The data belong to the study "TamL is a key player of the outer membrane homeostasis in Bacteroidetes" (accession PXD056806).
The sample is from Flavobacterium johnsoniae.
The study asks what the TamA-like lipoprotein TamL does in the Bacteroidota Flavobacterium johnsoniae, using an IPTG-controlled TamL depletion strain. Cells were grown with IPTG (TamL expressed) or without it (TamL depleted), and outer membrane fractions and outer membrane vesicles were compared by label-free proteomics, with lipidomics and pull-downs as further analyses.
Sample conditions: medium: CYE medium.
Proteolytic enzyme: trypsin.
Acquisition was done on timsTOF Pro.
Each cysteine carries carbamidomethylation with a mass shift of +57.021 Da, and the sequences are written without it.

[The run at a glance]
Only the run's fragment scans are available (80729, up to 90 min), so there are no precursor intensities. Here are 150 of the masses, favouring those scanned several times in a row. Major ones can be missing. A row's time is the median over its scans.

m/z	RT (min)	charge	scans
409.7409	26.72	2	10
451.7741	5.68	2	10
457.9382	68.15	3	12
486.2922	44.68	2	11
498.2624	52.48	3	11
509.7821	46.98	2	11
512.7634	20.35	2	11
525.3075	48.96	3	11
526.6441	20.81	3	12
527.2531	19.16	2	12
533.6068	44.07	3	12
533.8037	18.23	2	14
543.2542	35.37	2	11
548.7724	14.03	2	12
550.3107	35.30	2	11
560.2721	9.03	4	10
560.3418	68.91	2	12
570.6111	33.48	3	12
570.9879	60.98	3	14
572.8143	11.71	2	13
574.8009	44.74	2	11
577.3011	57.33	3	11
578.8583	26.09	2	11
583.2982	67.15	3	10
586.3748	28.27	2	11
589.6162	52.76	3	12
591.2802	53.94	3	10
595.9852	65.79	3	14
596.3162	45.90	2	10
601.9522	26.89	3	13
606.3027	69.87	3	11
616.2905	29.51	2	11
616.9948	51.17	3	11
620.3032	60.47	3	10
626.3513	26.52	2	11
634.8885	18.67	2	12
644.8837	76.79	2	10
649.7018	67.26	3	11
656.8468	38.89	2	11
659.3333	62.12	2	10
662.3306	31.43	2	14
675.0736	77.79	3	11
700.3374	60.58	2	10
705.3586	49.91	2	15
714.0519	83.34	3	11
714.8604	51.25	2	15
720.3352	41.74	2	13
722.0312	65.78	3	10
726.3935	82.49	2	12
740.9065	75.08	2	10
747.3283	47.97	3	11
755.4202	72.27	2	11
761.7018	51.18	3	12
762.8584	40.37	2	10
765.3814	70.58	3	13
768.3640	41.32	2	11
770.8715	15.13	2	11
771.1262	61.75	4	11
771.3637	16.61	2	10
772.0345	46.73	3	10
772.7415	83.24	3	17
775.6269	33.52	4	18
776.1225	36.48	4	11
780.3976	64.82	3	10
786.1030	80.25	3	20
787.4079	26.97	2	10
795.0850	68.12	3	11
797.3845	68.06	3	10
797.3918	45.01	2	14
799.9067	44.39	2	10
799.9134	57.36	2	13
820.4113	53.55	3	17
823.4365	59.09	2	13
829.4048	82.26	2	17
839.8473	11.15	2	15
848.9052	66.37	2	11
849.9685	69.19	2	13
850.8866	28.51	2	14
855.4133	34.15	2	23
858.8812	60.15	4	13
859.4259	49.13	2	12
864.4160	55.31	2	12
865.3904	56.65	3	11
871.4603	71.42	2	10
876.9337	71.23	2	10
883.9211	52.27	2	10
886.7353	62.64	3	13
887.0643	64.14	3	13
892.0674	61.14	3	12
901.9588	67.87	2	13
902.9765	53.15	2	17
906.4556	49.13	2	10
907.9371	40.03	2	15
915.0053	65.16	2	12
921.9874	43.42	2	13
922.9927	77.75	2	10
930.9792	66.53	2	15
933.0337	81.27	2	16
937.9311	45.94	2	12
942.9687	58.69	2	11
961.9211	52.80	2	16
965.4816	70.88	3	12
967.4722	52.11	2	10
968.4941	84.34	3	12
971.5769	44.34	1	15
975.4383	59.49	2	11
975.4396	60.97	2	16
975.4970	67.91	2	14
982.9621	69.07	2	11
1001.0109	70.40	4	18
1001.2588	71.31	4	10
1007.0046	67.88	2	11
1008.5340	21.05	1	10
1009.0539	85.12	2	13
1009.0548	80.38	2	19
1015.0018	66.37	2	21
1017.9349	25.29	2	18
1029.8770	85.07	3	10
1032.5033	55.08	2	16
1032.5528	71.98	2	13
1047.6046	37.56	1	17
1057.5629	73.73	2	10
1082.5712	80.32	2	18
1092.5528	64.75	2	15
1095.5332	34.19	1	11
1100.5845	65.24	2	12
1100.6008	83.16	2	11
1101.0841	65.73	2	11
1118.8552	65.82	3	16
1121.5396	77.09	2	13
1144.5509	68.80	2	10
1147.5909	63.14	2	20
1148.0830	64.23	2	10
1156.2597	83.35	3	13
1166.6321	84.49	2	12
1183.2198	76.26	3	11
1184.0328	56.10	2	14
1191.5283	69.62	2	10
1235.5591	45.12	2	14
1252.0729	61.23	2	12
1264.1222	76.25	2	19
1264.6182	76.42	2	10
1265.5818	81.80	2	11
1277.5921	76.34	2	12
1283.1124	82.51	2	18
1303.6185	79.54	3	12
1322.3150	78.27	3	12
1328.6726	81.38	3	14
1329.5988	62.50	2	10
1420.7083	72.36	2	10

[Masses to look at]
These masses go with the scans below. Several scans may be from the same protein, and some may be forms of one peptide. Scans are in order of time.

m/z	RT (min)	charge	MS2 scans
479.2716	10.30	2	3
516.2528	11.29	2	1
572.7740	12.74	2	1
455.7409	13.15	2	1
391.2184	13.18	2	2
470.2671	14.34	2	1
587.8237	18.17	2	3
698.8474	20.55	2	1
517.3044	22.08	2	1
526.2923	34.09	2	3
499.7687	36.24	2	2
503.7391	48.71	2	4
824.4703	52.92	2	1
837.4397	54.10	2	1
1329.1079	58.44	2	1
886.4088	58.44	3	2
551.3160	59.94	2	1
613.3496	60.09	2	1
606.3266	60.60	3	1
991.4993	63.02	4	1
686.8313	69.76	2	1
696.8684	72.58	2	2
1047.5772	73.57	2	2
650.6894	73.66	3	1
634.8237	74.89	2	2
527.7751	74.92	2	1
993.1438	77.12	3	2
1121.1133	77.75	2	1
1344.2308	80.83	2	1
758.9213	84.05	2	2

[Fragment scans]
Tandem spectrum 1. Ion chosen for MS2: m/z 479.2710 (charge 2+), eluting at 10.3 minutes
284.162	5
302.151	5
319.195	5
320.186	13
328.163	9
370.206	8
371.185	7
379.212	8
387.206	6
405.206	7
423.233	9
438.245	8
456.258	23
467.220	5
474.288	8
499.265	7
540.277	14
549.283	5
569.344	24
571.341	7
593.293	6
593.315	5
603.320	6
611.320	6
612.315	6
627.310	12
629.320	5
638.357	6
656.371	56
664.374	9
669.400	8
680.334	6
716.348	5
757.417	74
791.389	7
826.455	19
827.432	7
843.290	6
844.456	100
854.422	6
Ranked matches: {"ISTSIHTAK": 0.99}
Protein: ATP-binding protein (Fjoh_3012, A5FFI7)
Explained peaks: 844.456 (y8) | 757.417 (y7) | 656.371 (y6) | 569.344 (y5) | 456.258 (y4) | 826.455 (y8-18) | 423.233 (int IHTA) | 370.206 (y7-18(2+)) | 379.212 (y7(2+)) | 438.245 (y4-18) | 827.432 (y8-17) | 638.357 (y6-18) | 319.195 (y3) | 284.162 (b3-18)

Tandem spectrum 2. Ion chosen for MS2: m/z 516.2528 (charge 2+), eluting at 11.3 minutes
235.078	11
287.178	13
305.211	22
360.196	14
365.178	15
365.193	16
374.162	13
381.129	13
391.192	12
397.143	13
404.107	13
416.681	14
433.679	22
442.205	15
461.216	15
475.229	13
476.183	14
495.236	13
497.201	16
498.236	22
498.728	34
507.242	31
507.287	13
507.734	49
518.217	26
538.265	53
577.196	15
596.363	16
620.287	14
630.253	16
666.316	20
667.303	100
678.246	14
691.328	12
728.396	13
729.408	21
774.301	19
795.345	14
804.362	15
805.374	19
Ranked matches: {"SMKFAYER": 0.60, "something unlisted": 0.40}
Protein: Phosphatidylglycerol lysyltransferase (SAMN05444388_104400, A0A1M5N2N8), if the peptide is right
Explained peaks: 538.265 (y4) | 507.734 (precursor-17(2+)) | 507.242 (precursor-18(2+))

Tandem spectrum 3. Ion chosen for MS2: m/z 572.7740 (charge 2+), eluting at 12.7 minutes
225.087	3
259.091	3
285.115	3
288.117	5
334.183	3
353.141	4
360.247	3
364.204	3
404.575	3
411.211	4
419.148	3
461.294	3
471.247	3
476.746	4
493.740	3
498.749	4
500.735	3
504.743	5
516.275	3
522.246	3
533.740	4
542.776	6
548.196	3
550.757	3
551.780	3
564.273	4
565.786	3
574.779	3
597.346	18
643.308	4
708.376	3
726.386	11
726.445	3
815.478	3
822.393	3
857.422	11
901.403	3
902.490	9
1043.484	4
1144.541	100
Ranked matches: {"TGEMEHTLAR": 0.99}
Protein: Fjo19 (fjo19, Q8KRN5)
Explained peaks: 1144.541 (precursor) | 597.346 (y5) | 726.386 (y6) | 857.422 (y7) | 288.117 (b3) | 1043.484 (y9) | 522.246 (y9(2+)) | 548.196 (b5) | 708.376 (y6-18) | 493.740 (y8(2+))

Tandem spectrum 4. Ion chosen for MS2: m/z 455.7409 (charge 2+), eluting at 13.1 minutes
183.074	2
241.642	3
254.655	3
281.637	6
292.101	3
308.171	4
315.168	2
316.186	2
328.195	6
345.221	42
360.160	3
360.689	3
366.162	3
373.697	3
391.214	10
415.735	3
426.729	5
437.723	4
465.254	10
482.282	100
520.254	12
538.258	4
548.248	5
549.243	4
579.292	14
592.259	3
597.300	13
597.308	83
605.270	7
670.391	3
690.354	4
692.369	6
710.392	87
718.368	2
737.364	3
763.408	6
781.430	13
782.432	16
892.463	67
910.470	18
Ranked matches: {"EALDHGLR": 0.99}
Protein: Uroporphyrinogen-III synthase (SAMN05444388_11178, A0A1M7EYF5)
Explained peaks: 482.282 (y4) | 710.392 (y6) | 597.308 (y5) | 345.221 (y3) | 910.470 (precursor) | 579.292 (y5-18) | 781.430 (y7) | 391.214 (y7(2+)) | 465.254 (y4-17) | 605.270 (b6-18) | 328.195 (y3-17) | 763.408 (y7-18) | 548.248 (b5-18) | 308.171 (int HGL) | 241.642 (y4(2+)) | 183.074 (b2-18)

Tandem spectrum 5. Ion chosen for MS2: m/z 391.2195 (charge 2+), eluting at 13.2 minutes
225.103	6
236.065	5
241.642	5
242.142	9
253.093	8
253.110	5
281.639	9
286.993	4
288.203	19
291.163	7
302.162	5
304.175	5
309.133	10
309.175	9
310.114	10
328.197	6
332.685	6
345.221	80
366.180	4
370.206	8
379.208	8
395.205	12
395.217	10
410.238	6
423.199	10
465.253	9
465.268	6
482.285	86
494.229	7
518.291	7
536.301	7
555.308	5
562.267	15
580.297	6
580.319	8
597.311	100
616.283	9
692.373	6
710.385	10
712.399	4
Compared with scan 4, the neutral mass is about 129.04 Da lighter. Shared peaks include that scan's y3, y4, y4(2+), y5 and y6.
Ranked matches: {"ALDHGLR": 0.99}
Protein: Uroporphyrinogen-III synthase (SAMN05444388_11178, A0A1M7EYF5)
Explained peaks: 597.311 (y5) | 482.285 (y4) | 345.221 (y3) | 288.203 (y2) | 710.385 (y6) | 310.114 (int DHG) | 465.253 (y4-17) | 253.093 (int DH) | 494.229 (b5) | 328.197 (y3-17) | 692.373 (y6-18) | 241.642 (y4(2+))

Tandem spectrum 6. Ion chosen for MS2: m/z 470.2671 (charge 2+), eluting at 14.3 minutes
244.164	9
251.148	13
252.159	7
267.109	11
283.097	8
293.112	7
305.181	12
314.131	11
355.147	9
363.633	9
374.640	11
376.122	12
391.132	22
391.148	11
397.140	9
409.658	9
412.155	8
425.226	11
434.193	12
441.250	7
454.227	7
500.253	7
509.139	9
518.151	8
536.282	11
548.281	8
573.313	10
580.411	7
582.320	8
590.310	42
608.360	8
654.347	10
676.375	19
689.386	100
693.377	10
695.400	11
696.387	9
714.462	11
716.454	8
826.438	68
Ranked matches: {"IHVEGVSAK": 0.98}
Protein: Uroporphyrinogen-III synthase (SAMN05444388_11178, A0A1M7EYF5)
Explained peaks: 689.386 (y7) | 826.438 (y8) | 590.310 (y6) | 251.148 (b2) | 305.181 (y3) | 536.282 (b5)

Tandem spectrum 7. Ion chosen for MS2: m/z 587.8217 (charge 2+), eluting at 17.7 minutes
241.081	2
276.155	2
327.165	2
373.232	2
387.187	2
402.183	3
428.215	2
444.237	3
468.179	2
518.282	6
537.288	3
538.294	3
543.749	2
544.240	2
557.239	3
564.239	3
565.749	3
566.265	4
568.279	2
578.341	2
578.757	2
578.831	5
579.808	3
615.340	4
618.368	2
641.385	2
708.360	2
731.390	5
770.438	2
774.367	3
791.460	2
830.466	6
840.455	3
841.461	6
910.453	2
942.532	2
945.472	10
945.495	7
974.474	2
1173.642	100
Ranked matches: {"TKDVNVLEEK": 0.99}
Protein: ATP-binding protein (Fjoh_3012, A5FFI7)
Explained peaks: 945.495 (y8) | 518.282 (y4) | 830.466 (y7) | 731.390 (y6) | 537.288 (y9(2+)) | 444.237 (b4) | 770.438 (b7) | 327.165 (b3-18) | 387.187 (y3-18) | 276.155 (y2)

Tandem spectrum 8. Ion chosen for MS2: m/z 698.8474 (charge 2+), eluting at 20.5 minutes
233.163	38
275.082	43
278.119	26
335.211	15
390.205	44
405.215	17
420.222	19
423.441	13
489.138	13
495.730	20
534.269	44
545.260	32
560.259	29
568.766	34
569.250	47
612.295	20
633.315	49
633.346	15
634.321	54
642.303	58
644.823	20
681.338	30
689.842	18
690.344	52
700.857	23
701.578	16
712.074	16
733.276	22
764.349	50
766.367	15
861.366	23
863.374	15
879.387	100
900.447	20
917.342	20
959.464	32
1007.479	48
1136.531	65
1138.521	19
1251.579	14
Ranked matches: {"IFEKDTENCIK": 0.90}
Protein: Fjo19 (fjo19, Q8KRN5)
Explained peaks: 879.387 (y7) | 1136.531 (y9) | 642.303 (y10(2+)) | 764.349 (y6) | 633.315 (b5) | 1007.479 (y8) | 569.250 (b9(2+)) | 390.205 (b3) | 534.269 (y4) | 275.082 (int NC) | 233.163 (a2) | 568.766 (y9(2+)) | 959.464 (b8-18) | 560.259 (y9-17(2+)) | 861.366 (y7-18) | 495.730 (y8-17(2+)) | 420.222 (y3) | 689.842 (precursor-18(2+)) | 405.215 (int FEK)

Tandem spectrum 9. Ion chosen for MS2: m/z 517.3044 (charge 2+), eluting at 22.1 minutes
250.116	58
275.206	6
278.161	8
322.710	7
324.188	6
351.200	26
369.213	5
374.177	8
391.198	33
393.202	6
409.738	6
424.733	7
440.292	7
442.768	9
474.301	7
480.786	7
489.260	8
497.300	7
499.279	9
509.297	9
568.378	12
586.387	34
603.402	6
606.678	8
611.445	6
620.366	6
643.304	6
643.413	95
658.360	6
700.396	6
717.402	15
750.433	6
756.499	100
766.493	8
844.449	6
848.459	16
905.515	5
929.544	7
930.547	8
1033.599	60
Ranked matches: {"NYLGPTLKK": 0.99}
Protein: Glucosylceramidase (SAMN05444388_101372, A0A1M5GE51)
Explained peaks: 756.499 (y7) | 643.413 (y6) | 1033.599 (precursor) | 250.116 (a2) | 586.387 (y5) | 391.198 (b3) | 568.378 (y5-18) | 374.177 (b3-17) | 275.206 (y2) | 369.213 (int LGPT)

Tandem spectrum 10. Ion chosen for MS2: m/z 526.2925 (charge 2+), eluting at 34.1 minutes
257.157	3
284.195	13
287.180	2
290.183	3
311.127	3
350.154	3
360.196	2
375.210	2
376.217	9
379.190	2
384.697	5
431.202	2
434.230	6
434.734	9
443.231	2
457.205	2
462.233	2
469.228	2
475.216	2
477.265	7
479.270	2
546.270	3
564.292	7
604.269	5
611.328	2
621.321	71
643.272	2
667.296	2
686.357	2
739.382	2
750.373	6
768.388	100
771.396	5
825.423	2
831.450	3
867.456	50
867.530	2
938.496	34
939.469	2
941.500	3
Ranked matches: {"IAVFGSTTQK": 0.99}
Protein: Uroporphyrinogen-III synthase (SAMN05444388_11178, A0A1M7EYF5)
Explained peaks: 768.388 (y7) | 621.321 (y6) | 867.456 (y8) | 938.496 (y9) | 284.195 (b3) | 376.217 (y3) | 564.292 (y5) | 477.265 (y4) | 750.373 (y7-18) | 434.230 (y8(2+)) | 384.697 (y7(2+))

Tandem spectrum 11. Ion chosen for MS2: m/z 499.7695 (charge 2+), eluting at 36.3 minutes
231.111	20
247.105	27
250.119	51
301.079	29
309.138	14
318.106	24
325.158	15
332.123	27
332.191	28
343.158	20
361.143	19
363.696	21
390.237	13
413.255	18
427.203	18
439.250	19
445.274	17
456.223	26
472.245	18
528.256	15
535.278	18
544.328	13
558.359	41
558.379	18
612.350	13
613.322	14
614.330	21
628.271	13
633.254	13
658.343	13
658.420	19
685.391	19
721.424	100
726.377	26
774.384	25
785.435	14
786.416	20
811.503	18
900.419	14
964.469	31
Ranked matches: {"NYYIIQGK": 0.99}
Protein: IPT/TIG domain-containing protein (SAMN05444388_102527, A0A1M5JIB8)
Explained peaks: 721.424 (y6) | 250.119 (a2) | 558.359 (y5) | 332.191 (y3) | 445.274 (y4) | 390.237 (int YII)

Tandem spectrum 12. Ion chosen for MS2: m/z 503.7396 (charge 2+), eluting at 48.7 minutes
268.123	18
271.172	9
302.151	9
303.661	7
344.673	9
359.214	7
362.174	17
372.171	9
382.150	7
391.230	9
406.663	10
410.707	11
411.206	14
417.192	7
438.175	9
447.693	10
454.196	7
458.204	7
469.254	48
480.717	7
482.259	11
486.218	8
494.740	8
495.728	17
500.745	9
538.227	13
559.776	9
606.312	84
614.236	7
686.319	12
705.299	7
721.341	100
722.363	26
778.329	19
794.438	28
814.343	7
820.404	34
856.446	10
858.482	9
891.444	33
Ranked matches: {"N[+0.9840]AVDHFFR": 0.99}
Protein: Uroporphyrinogen-III synthase (SAMN05444388_11178, A0A1M7EYF5)
Explained peaks: 721.341 (y5) | 606.312 (y4) | 469.254 (y3) | 820.404 (y6) | 891.444 (y7) | 538.227 (b5) | 410.707 (y6(2+)) | 494.740 (precursor-18(2+)) | 814.343 (b7-18) | 303.661 (y4(2+))

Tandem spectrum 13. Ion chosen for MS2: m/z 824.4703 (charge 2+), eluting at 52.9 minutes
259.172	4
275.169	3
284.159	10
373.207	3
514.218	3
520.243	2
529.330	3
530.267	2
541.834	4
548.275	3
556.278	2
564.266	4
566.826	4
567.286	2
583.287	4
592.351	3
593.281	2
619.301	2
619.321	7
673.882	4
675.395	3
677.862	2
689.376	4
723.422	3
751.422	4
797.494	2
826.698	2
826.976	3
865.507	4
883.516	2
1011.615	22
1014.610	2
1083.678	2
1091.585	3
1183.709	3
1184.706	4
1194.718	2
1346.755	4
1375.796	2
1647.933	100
Ranked matches: {"TTVYTAPIKDGLLQK": 0.99}
Protein: Phosphatidylglycerol lysyltransferase (SAMN05444388_104400, A0A1M5N2N8)
Explained peaks: 1647.933 (precursor) | 1011.615 (y9) | 284.159 (b3-18) | 673.882 (y12(2+)) | 1346.755 (y12) | 541.834 (y10(2+)) | 751.422 (b14(2+)) | 1184.706 (y11+i) | 275.169 (y2) | 723.422 (y13(2+)) | 1183.709 (y11) | 548.275 (b5-18) | 592.351 (y11(2+)) | 619.301 (b6-18)

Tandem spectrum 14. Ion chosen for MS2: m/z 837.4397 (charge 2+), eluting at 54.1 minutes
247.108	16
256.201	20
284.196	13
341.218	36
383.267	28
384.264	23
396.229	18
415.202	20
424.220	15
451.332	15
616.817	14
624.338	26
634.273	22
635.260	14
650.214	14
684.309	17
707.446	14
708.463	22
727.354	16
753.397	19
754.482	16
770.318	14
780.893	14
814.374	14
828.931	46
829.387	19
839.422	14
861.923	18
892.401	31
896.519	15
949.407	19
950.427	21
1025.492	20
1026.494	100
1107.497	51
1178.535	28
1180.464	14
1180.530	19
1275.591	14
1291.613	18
Ranked matches: {"GILVLASAGNEGNTTEK": 0.90}
Protein: Por secretion system C-terminal sorting domain-containing protein (SAMN05444388_105136, A0A1M5NVC3)
Explained peaks: 1107.497 (y11) | 828.931 (precursor-17(2+)) | 892.401 (y8) | 383.267 (b4) | 1178.535 (y12) | 256.201 (a3) | 949.407 (y9) | 1291.613 (y13) | 896.519 (b10) | 707.446 (b8-18) | 284.196 (b3)

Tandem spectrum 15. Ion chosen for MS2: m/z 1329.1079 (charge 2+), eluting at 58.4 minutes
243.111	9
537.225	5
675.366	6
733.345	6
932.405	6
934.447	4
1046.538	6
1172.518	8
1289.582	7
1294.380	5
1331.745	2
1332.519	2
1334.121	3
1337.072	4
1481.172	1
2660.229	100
Ranked matches: {"TTIQSSDFSSGSYSYIEEGDKDLK": 0.60, "something unlisted": 0.40}
Protein: Glucosylceramidase (SAMN05444388_101372, A0A1M5GE51), if the peptide is right
Explained peaks: 675.366 (y6) | 733.345 (b7) | 1046.538 (y9)

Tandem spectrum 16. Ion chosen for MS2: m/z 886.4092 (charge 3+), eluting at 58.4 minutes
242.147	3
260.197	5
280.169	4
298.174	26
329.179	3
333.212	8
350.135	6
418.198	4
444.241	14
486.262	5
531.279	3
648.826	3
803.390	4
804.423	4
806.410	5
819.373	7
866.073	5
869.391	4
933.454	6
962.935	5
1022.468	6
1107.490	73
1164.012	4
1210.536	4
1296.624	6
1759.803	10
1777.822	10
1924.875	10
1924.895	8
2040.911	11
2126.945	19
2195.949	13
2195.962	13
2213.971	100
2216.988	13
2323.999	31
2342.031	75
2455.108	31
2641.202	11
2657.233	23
Ranked matches: {"TTIQSSDFSSGSYSYIEEGDKDLK": 0.90}
Protein: Glucosylceramidase (SAMN05444388_101372, A0A1M5GE51)
Explained peaks: 2213.971 (y20) | 2342.031 (y21) | 1107.490 (y20(2+)) | 2323.999 (y21-18) | 2455.108 (y22) | 298.174 (b3-18) | 2126.945 (y19) | 444.241 (b4) | 2195.962 (y20-18) | 1759.803 (y16-18) | 1777.822 (y16) | 1924.875 (y17) | 1296.624 (y11) | 350.135 (int SDF) | 933.454 (y8) | 962.935 (y17(2+)) | 260.197 (y2) | 804.423 (y7) | 531.279 (b5) | 648.826 (y11(2+)) | 329.179 (y6-18(2+))

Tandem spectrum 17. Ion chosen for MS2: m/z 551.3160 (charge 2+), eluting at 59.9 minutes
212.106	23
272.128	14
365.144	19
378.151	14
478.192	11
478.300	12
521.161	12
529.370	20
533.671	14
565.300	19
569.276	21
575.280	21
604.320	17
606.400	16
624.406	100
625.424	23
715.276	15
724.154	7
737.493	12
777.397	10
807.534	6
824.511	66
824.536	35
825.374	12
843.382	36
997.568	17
Ranked matches: {"NYSLPPVLAK": 0.90}
Protein: ATP-binding protein (Fjoh_3012, A5FFI7)
Explained peaks: 624.406 (y6) | 575.280 (b5) | 365.144 (b3) | 478.300 (int PPVLA) | 737.493 (y7)

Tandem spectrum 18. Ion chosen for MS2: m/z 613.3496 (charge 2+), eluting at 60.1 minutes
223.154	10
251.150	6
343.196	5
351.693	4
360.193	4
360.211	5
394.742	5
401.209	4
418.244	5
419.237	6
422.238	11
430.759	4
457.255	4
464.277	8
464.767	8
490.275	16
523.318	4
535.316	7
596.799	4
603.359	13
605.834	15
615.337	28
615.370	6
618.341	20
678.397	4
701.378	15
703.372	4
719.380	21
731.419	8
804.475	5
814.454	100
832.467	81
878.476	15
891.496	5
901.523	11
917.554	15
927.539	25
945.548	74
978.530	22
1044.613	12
Ranked matches: {"IPAHAIQTLVY": 0.99}
Protein: Glucosylceramidase (SAMN05444388_101372, A0A1M5GE51)
Explained peaks: 814.454 (b8-18) | 832.467 (b8) | 945.548 (b9) | 927.539 (b9-18) | 490.275 (b5) | 917.554 (a9) | 603.359 (b6) | 1044.613 (b10) | 731.419 (b7) | 464.767 (b9-17(2+)) | 464.277 (b9-18(2+)) | 419.237 (b4) | 804.475 (a8) | 343.196 (int IQT)

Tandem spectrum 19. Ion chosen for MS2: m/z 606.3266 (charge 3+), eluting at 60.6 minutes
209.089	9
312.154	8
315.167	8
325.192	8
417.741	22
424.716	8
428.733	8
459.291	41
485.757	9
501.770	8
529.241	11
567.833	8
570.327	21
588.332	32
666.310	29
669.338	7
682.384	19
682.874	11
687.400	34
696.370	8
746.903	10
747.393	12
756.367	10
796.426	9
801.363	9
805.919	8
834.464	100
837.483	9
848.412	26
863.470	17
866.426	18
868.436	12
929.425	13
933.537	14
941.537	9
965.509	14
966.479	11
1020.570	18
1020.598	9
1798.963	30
Ranked matches: {"QPVETEISVFVEPSKK": 0.99}
Protein: Glucosylceramidase (SAMN05444388_101372, A0A1M5GE51)
Explained peaks: 834.464 (y7) | 459.291 (y4) | 687.400 (y6) | 588.332 (y5) | 666.310 (b6-18) | 417.741 (y7(2+)) | 570.327 (y5-18) | 682.384 (y12(2+)) | 866.426 (b8-18) | 1020.570 (y9) | 965.509 (b9-18) | 933.537 (y8) | 966.479 (b9-17) | 746.903 (y13(2+)) | 209.089 (b2-17) | 796.426 (y14(2+)) | 325.192 (b3) | 669.338 (int PVETEI)

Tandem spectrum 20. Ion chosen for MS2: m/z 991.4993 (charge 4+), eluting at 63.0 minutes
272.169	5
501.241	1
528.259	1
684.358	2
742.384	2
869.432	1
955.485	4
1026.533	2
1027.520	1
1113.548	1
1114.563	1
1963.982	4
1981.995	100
Ranked matches: {"GYDNPIYKSAVYPFRPINPPYIPKDYNGIGSYQR": 0.60, "something unlisted": 0.40}
Protein: Beta-galactosidase (BKM63_19840, A0A1J7BNV8), if the peptide is right
Explained peaks: 1981.995 (b17) | 1963.982 (b17-18)

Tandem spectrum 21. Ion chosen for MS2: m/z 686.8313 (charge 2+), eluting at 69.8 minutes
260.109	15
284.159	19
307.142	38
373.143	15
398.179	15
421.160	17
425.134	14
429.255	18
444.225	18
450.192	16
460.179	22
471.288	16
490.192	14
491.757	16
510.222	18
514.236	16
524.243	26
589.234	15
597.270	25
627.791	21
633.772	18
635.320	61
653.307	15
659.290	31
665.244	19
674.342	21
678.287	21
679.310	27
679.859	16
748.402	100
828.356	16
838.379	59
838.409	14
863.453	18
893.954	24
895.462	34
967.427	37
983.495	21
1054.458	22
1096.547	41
Ranked matches: {"EFNSFLSQICK": 0.99}
Protein: ATP-binding protein (Fjoh_3012, A5FFI7)
Explained peaks: 748.402 (y6) | 635.320 (y5) | 1096.547 (y9) | 307.142 (y2) | 895.462 (y7) | 460.179 (b4-18) | 491.757 (y8(2+))

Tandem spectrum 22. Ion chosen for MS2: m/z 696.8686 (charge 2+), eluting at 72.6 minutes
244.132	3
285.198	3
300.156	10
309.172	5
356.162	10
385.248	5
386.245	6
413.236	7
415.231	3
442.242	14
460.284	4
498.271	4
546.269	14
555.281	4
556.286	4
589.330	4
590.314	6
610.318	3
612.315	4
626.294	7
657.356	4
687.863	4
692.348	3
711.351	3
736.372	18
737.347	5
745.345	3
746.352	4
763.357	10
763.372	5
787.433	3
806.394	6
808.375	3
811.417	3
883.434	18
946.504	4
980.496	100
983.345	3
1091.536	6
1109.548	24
Ranked matches: {"LGIEPFFFSHAK": 0.90}
Protein: Membrane protein involved in the export of O-antigen and teichoic acid (SAMN05444388_101884, A0A1M5HJM4)
Explained peaks: 980.496 (y8) | 1109.548 (y9) | 736.372 (y6) | 883.434 (y7) | 442.242 (y4) | 546.269 (y9-18(2+)) | 300.156 (int GIE) | 763.357 (int PFFFSH) | 413.236 (b4) | 626.294 (int PFFFS) | 1091.536 (y9-18) | 687.863 (precursor-18(2+)) | 555.281 (y9(2+)) | 657.356 (b6)

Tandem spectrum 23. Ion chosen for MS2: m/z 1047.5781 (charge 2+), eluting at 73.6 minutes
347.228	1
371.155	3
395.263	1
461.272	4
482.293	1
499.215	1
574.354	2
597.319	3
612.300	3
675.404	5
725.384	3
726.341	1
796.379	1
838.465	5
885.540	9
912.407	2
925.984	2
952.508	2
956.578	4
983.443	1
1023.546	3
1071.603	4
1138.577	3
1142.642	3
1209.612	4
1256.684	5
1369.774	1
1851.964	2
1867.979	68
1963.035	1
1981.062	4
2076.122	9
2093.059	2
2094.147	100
Ranked matches: {"LLPASDQLNADAPITLNSLK": 0.99}
Protein: Uroporphyrinogen-III synthase (SAMN05444388_11178, A0A1M7EYF5)
Explained peaks: 2094.147 (precursor) | 1867.979 (y18) | 885.540 (y8) | 675.404 (y6) | 1256.684 (y12) | 838.465 (b8) | 461.272 (y4) | 1071.603 (y10) | 1209.612 (b12) | 956.578 (y9) | 1981.062 (y19) | 1142.642 (y11) | 612.300 (int PASDQL) | 371.155 (int PASD) | 1023.546 (b10) | 725.384 (b7) | 597.319 (b6) | 1138.577 (b11) | 952.508 (b9) | 925.984 (y18-17(2+)) | 574.354 (y5) | 347.228 (y3) | 1369.774 (y13) | 482.293 (b5) | 499.215 (int PASDQ) | 1963.035 (y19-18) | 395.263 (b4)

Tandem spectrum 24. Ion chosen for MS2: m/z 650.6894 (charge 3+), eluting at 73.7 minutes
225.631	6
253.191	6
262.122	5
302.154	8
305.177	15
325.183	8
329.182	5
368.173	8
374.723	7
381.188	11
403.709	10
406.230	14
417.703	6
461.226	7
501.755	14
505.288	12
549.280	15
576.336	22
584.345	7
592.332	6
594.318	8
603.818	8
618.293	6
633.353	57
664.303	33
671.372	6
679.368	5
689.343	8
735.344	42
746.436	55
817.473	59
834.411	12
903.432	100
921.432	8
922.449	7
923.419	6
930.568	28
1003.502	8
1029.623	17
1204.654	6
Ranked matches: {"HVGSPADAVSVLAIGAVTASK": 0.99}
Protein: Por secretion system C-terminal sorting domain-containing protein (SAMN05444388_105136, A0A1M5NVC3)
Explained peaks: 903.432 (b10-18) | 817.473 (y9) | 633.353 (y7) | 746.436 (y8) | 735.344 (b8) | 664.303 (b7) | 930.568 (y10) | 576.336 (y6) | 1029.623 (y11) | 305.177 (y3) | 549.280 (b6) | 406.230 (y4) | 501.755 (b11-18(2+)) | 505.288 (y5) | 834.411 (b9) | 381.188 (b4) | 368.173 (b8(2+)) | 921.432 (b10) | 461.226 (b10(2+)) | 417.703 (b9(2+)) | 1204.654 (b13) | 329.182 (int GAVT)

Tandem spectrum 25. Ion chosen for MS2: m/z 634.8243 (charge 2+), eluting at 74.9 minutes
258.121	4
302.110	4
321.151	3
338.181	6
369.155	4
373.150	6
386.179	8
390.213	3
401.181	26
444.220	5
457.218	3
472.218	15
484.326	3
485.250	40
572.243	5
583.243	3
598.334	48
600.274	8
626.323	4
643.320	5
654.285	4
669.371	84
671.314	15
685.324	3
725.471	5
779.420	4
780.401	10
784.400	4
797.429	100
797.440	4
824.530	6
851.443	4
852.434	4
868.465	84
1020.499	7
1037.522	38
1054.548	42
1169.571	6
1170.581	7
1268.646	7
Ranked matches: {"VDWAQAIFYR": 0.99}
Protein: Uroporphyrinogen-III synthase (SAMN05444388_11178, A0A1M7EYF5)
Explained peaks: 797.429 (y6) | 868.465 (y7) | 669.371 (y5) | 598.334 (y4) | 1054.548 (y8) | 485.250 (y3) | 1037.522 (y8-17) | 401.181 (b3) | 472.218 (b4) | 671.314 (b6) | 780.401 (y6-17) | 386.179 (int WAQ) | 600.274 (b5) | 1268.646 (precursor) | 1170.581 (y9+i) | 1169.571 (y9) | 373.150 (int DWA) | 338.181 (y2) | 444.220 (a4) | 643.320 (a6) | 784.400 (b7) | 654.285 (b6-17) | 851.443 (y7-17) | 457.218 (int WAQA)

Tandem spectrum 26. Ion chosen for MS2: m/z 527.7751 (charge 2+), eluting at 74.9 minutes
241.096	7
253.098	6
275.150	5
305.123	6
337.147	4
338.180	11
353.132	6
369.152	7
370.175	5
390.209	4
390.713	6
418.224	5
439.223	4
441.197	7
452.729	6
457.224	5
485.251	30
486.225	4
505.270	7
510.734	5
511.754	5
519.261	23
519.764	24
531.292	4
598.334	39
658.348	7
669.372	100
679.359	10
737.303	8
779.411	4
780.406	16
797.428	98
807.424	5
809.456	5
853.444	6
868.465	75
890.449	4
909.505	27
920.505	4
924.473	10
Compared with scan 25, this peptide measures about 214.10 Da lighter. Recurring here: that scan's y2, y3, y4, y5, y6 and y7. Moved by the same mass: that scan's b6 to 457.224 (b4 here).
Ranked matches: {"WAQAIFYR": 0.99}
Protein: Uroporphyrinogen-III synthase (SAMN05444388_11178, A0A1M7EYF5)
Explained peaks: 669.372 (y5) | 797.428 (y6) | 868.465 (y7) | 598.334 (y4) | 485.251 (y3) | 519.764 (precursor-17(2+)+i) | 519.261 (precursor-17(2+)) | 780.406 (y6-17) | 338.180 (y2) | 369.152 (b3-17) | 457.224 (b4)

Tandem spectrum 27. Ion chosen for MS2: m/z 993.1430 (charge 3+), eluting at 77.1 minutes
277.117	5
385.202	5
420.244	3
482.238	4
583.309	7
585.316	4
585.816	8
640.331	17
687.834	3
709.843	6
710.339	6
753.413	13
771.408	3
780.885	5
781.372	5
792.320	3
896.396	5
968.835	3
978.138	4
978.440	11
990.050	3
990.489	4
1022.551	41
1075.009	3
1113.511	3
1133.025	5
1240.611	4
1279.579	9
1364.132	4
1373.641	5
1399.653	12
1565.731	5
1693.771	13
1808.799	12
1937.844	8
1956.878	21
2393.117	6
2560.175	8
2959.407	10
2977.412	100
Ranked matches: {"EAIANSKDPEQSFFEDFPTALGYSVSK": 0.90}
Protein: ATP-binding protein (Fjoh_3012, A5FFI7)
Explained peaks: 2977.412 (precursor) | 1022.551 (y10) | 640.331 (y6) | 753.413 (y7) | 1693.771 (b15) | 1808.799 (b16) | 1399.653 (b13-18) | 978.440 (b17(2+)) | 1279.579 (b23(2+)) | 1937.844 (b17-18) | 583.309 (y5) | 780.885 (y14(2+)) | 896.396 (b16-17(2+)) | 277.117 (int FE) | 1364.132 (b25-17(2+)) | 585.316 (y11(2+)) | 1075.009 (y19(2+)) | 420.244 (y4)

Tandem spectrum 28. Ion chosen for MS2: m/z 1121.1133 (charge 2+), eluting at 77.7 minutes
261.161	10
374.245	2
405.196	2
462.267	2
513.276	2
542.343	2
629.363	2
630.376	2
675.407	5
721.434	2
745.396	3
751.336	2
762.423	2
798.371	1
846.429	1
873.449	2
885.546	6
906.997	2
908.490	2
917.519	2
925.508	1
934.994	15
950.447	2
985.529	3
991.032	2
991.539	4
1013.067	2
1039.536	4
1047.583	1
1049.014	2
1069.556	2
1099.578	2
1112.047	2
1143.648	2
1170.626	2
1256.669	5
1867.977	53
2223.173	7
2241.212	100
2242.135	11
Compared with scan 23, the neutral mass is about 147.07 Da heavier. The peaks in common include that scan's y6, y8, y12 and y18. Shifted by that mass: that scan's b4 to 542.343 (b5 here), b5 to 629.363 (b6 here), b8 to 985.529 (b9 here), b9 to 1099.578 (b10 here), b10 to 1170.626 (b11 here).
Ranked matches: {"FLLPASDQLNADAPITLNSLK": 0.99}
Protein: Uroporphyrinogen-III synthase (SAMN05444388_11178, A0A1M7EYF5)
Explained peaks: 2241.212 (precursor) | 1867.977 (y18) | 261.161 (b2) | 885.546 (y8) | 1256.669 (y12) | 675.407 (y6) | 991.539 (y19(2+)+i) | 985.529 (b9) | 374.245 (b3) | 991.032 (y19(2+)) | 1170.626 (b11) | 629.363 (b6) | 542.343 (b5) | 1099.578 (b10) | 1047.583 (y20(2+))

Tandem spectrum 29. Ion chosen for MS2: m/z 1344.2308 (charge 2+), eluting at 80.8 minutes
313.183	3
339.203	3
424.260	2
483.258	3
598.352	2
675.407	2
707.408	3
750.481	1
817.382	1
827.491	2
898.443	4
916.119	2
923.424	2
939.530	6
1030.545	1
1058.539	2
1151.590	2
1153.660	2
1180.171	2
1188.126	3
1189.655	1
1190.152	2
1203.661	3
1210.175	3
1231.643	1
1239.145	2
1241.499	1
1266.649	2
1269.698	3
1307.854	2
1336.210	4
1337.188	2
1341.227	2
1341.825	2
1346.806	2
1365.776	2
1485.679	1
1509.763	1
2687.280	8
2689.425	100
Ranked matches: {"VLGSIQVQNPETGGEEISVLTLIYK": 0.60, "something unlisted": 0.40}
Protein: Predicted acyltransferase (SAMN05444388_102382, A0A1M5J5B7), if the peptide is right
Explained peaks: 939.530 (b9) | 339.203 (b4-18) | 598.352 (b6) | 750.481 (y6) | 1509.763 (b15)

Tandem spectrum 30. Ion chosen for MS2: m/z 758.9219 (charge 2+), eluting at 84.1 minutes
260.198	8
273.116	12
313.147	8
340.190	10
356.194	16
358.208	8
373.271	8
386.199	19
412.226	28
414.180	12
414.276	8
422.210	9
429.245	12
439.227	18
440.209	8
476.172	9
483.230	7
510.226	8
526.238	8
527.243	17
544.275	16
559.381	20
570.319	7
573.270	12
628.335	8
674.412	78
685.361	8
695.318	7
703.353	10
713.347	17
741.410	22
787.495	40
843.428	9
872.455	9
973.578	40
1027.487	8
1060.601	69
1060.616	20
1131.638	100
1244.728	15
Ranked matches: {"GTNLASWLDSVLLK": 0.99}
Protein: a variant or close relative of Predicted acyltransferase (SAMN05444388_102382, A0A1M5J5B7)
Explained peaks: 1131.638 (y10) | 674.412 (y6) | 1060.601 (y9) | 973.578 (y8) | 787.495 (y7) | 559.381 (y5) | 386.199 (b4) | 439.227 (b5-18) | 527.243 (b6-17) | 544.275 (b6) | 1244.728 (y11) | 273.116 (b3) | 843.428 (b8) | 358.208 (a4) | 440.209 (b5-17) | 260.198 (y2) | 1027.487 (b10-18)

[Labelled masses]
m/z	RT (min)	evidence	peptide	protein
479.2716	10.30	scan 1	ISTSIHTAK	ATP-binding protein (A5FFI7)
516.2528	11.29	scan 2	SMKFAYER (uncertain)	Phosphatidylglycerol lysyltransferase (A0A1M5N2N8), if the peptide is right
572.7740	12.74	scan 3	TGEMEHTLAR	fjo19
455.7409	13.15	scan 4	EALDHGLR	Uroporphyrinogen-III synthase (A0A1M7EYF5)
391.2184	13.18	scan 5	ALDHGLR	Uroporphyrinogen-III synthase (A0A1M7EYF5)
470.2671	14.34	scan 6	IHVEGVSAK	Uroporphyrinogen-III synthase (A0A1M7EYF5)
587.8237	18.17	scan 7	TKDVNVLEEK	ATP-binding protein (A5FFI7)
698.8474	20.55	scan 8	IFEKDTENCIK	fjo19
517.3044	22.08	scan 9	NYLGPTLKK	Glucosylceramidase (A0A1M5GE51)
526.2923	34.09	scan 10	IAVFGSTTQK	Uroporphyrinogen-III synthase (A0A1M7EYF5)
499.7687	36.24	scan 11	NYYIIQGK	IPT/TIG domain-containing protein (A0A1M5JIB8)
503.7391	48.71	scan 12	N[+0.9840]AVDHFFR	Uroporphyrinogen-III synthase (A0A1M7EYF5)
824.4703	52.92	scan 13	TTVYTAPIKDGLLQK	Phosphatidylglycerol lysyltransferase (A0A1M5N2N8)
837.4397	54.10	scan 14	GILVLASAGNEGNTTEK	Por secretion system C-terminal sorting domain-containing protein (A0A1M5NVC3)
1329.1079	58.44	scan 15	TTIQSSDFSSGSYSYIEEGDKDLK (uncertain)	Glucosylceramidase (A0A1M5GE51), if the peptide is right
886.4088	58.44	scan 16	TTIQSSDFSSGSYSYIEEGDKDLK	Glucosylceramidase (A0A1M5GE51)
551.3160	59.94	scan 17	NYSLPPVLAK	ATP-binding protein (A5FFI7)
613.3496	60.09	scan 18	IPAHAIQTLVY	Glucosylceramidase (A0A1M5GE51)
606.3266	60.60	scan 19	QPVETEISVFVEPSKK	Glucosylceramidase (A0A1M5GE51)
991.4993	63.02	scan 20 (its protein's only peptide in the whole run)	GYDNPIYKSAVYPFRPINPPYIPKDYNGIGSYQR (uncertain)	Beta-galactosidase (A0A1J7BNV8), if the peptide is right (rests on one peptide)
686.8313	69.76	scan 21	EFNSFLSQICK	ATP-binding protein (A5FFI7)
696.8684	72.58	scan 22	LGIEPFFFSHAK	Membrane protein involved in the export of O-antigen and teichoic acid (A0A1M5HJM4)
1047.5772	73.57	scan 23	LLPASDQLNADAPITLNSLK	Uroporphyrinogen-III synthase (A0A1M7EYF5)
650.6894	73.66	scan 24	HVGSPADAVSVLAIGAVTASK	Por secretion system C-terminal sorting domain-containing protein (A0A1M5NVC3)
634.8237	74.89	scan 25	VDWAQAIFYR	Uroporphyrinogen-III synthase (A0A1M7EYF5)
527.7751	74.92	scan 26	WAQAIFYR	Uroporphyrinogen-III synthase (A0A1M7EYF5)
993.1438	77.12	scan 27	EAIANSKDPEQSFFEDFPTALGYSVSK	ATP-binding protein (A5FFI7)
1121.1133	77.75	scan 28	FLLPASDQLNADAPITLNSLK	Uroporphyrinogen-III synthase (A0A1M7EYF5)
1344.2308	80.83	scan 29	VLGSIQVQNPETGGEEISVLTLIYK (uncertain)	Predicted acyltransferase (A0A1M5J5B7), if the peptide is right
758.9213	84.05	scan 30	GTNLASWLDSVLLK	a variant or close relative of Predicted acyltransferase (A0A1M5J5B7)

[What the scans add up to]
- Scans 1, 7, 17, 21 and 27: 5 peptides of ATP-binding protein (Fjoh_3012, A5FFI7). These scans cover residues 456-465, 602-612, 631-639, 847-873 and 1038-1047 of its 1071 residues.
- Scans 3 and 8: 2 peptides of Fjo19 (fjo19, Q8KRN5). These scans cover residues 72-82 and 101-110 of its 334 residues.
- Scans 4, 5, 6, 10, 12, 23, 25, 26 and 28: 9 peptides of Uroporphyrinogen-III synthase (SAMN05444388_11178, A0A1M7EYF5). These scans cover residues 37-45, 66-73, 132-162 and 204-221 of its 249 residues.
- Scans 9, 16, 18 and 19: 4 peptides of Glucosylceramidase (SAMN05444388_101372, A0A1M5GE51). These scans cover residues 64-79, 127-150, 258-266 and 477-487 of its 487 residues. Scan 15 may belong here too.
- Scans 14 and 24: 2 peptides of Por secretion system C-terminal sorting domain-containing protein (SAMN05444388_105136, A0A1M5NVC3). These scans cover residues 316-353 of its 533 residues.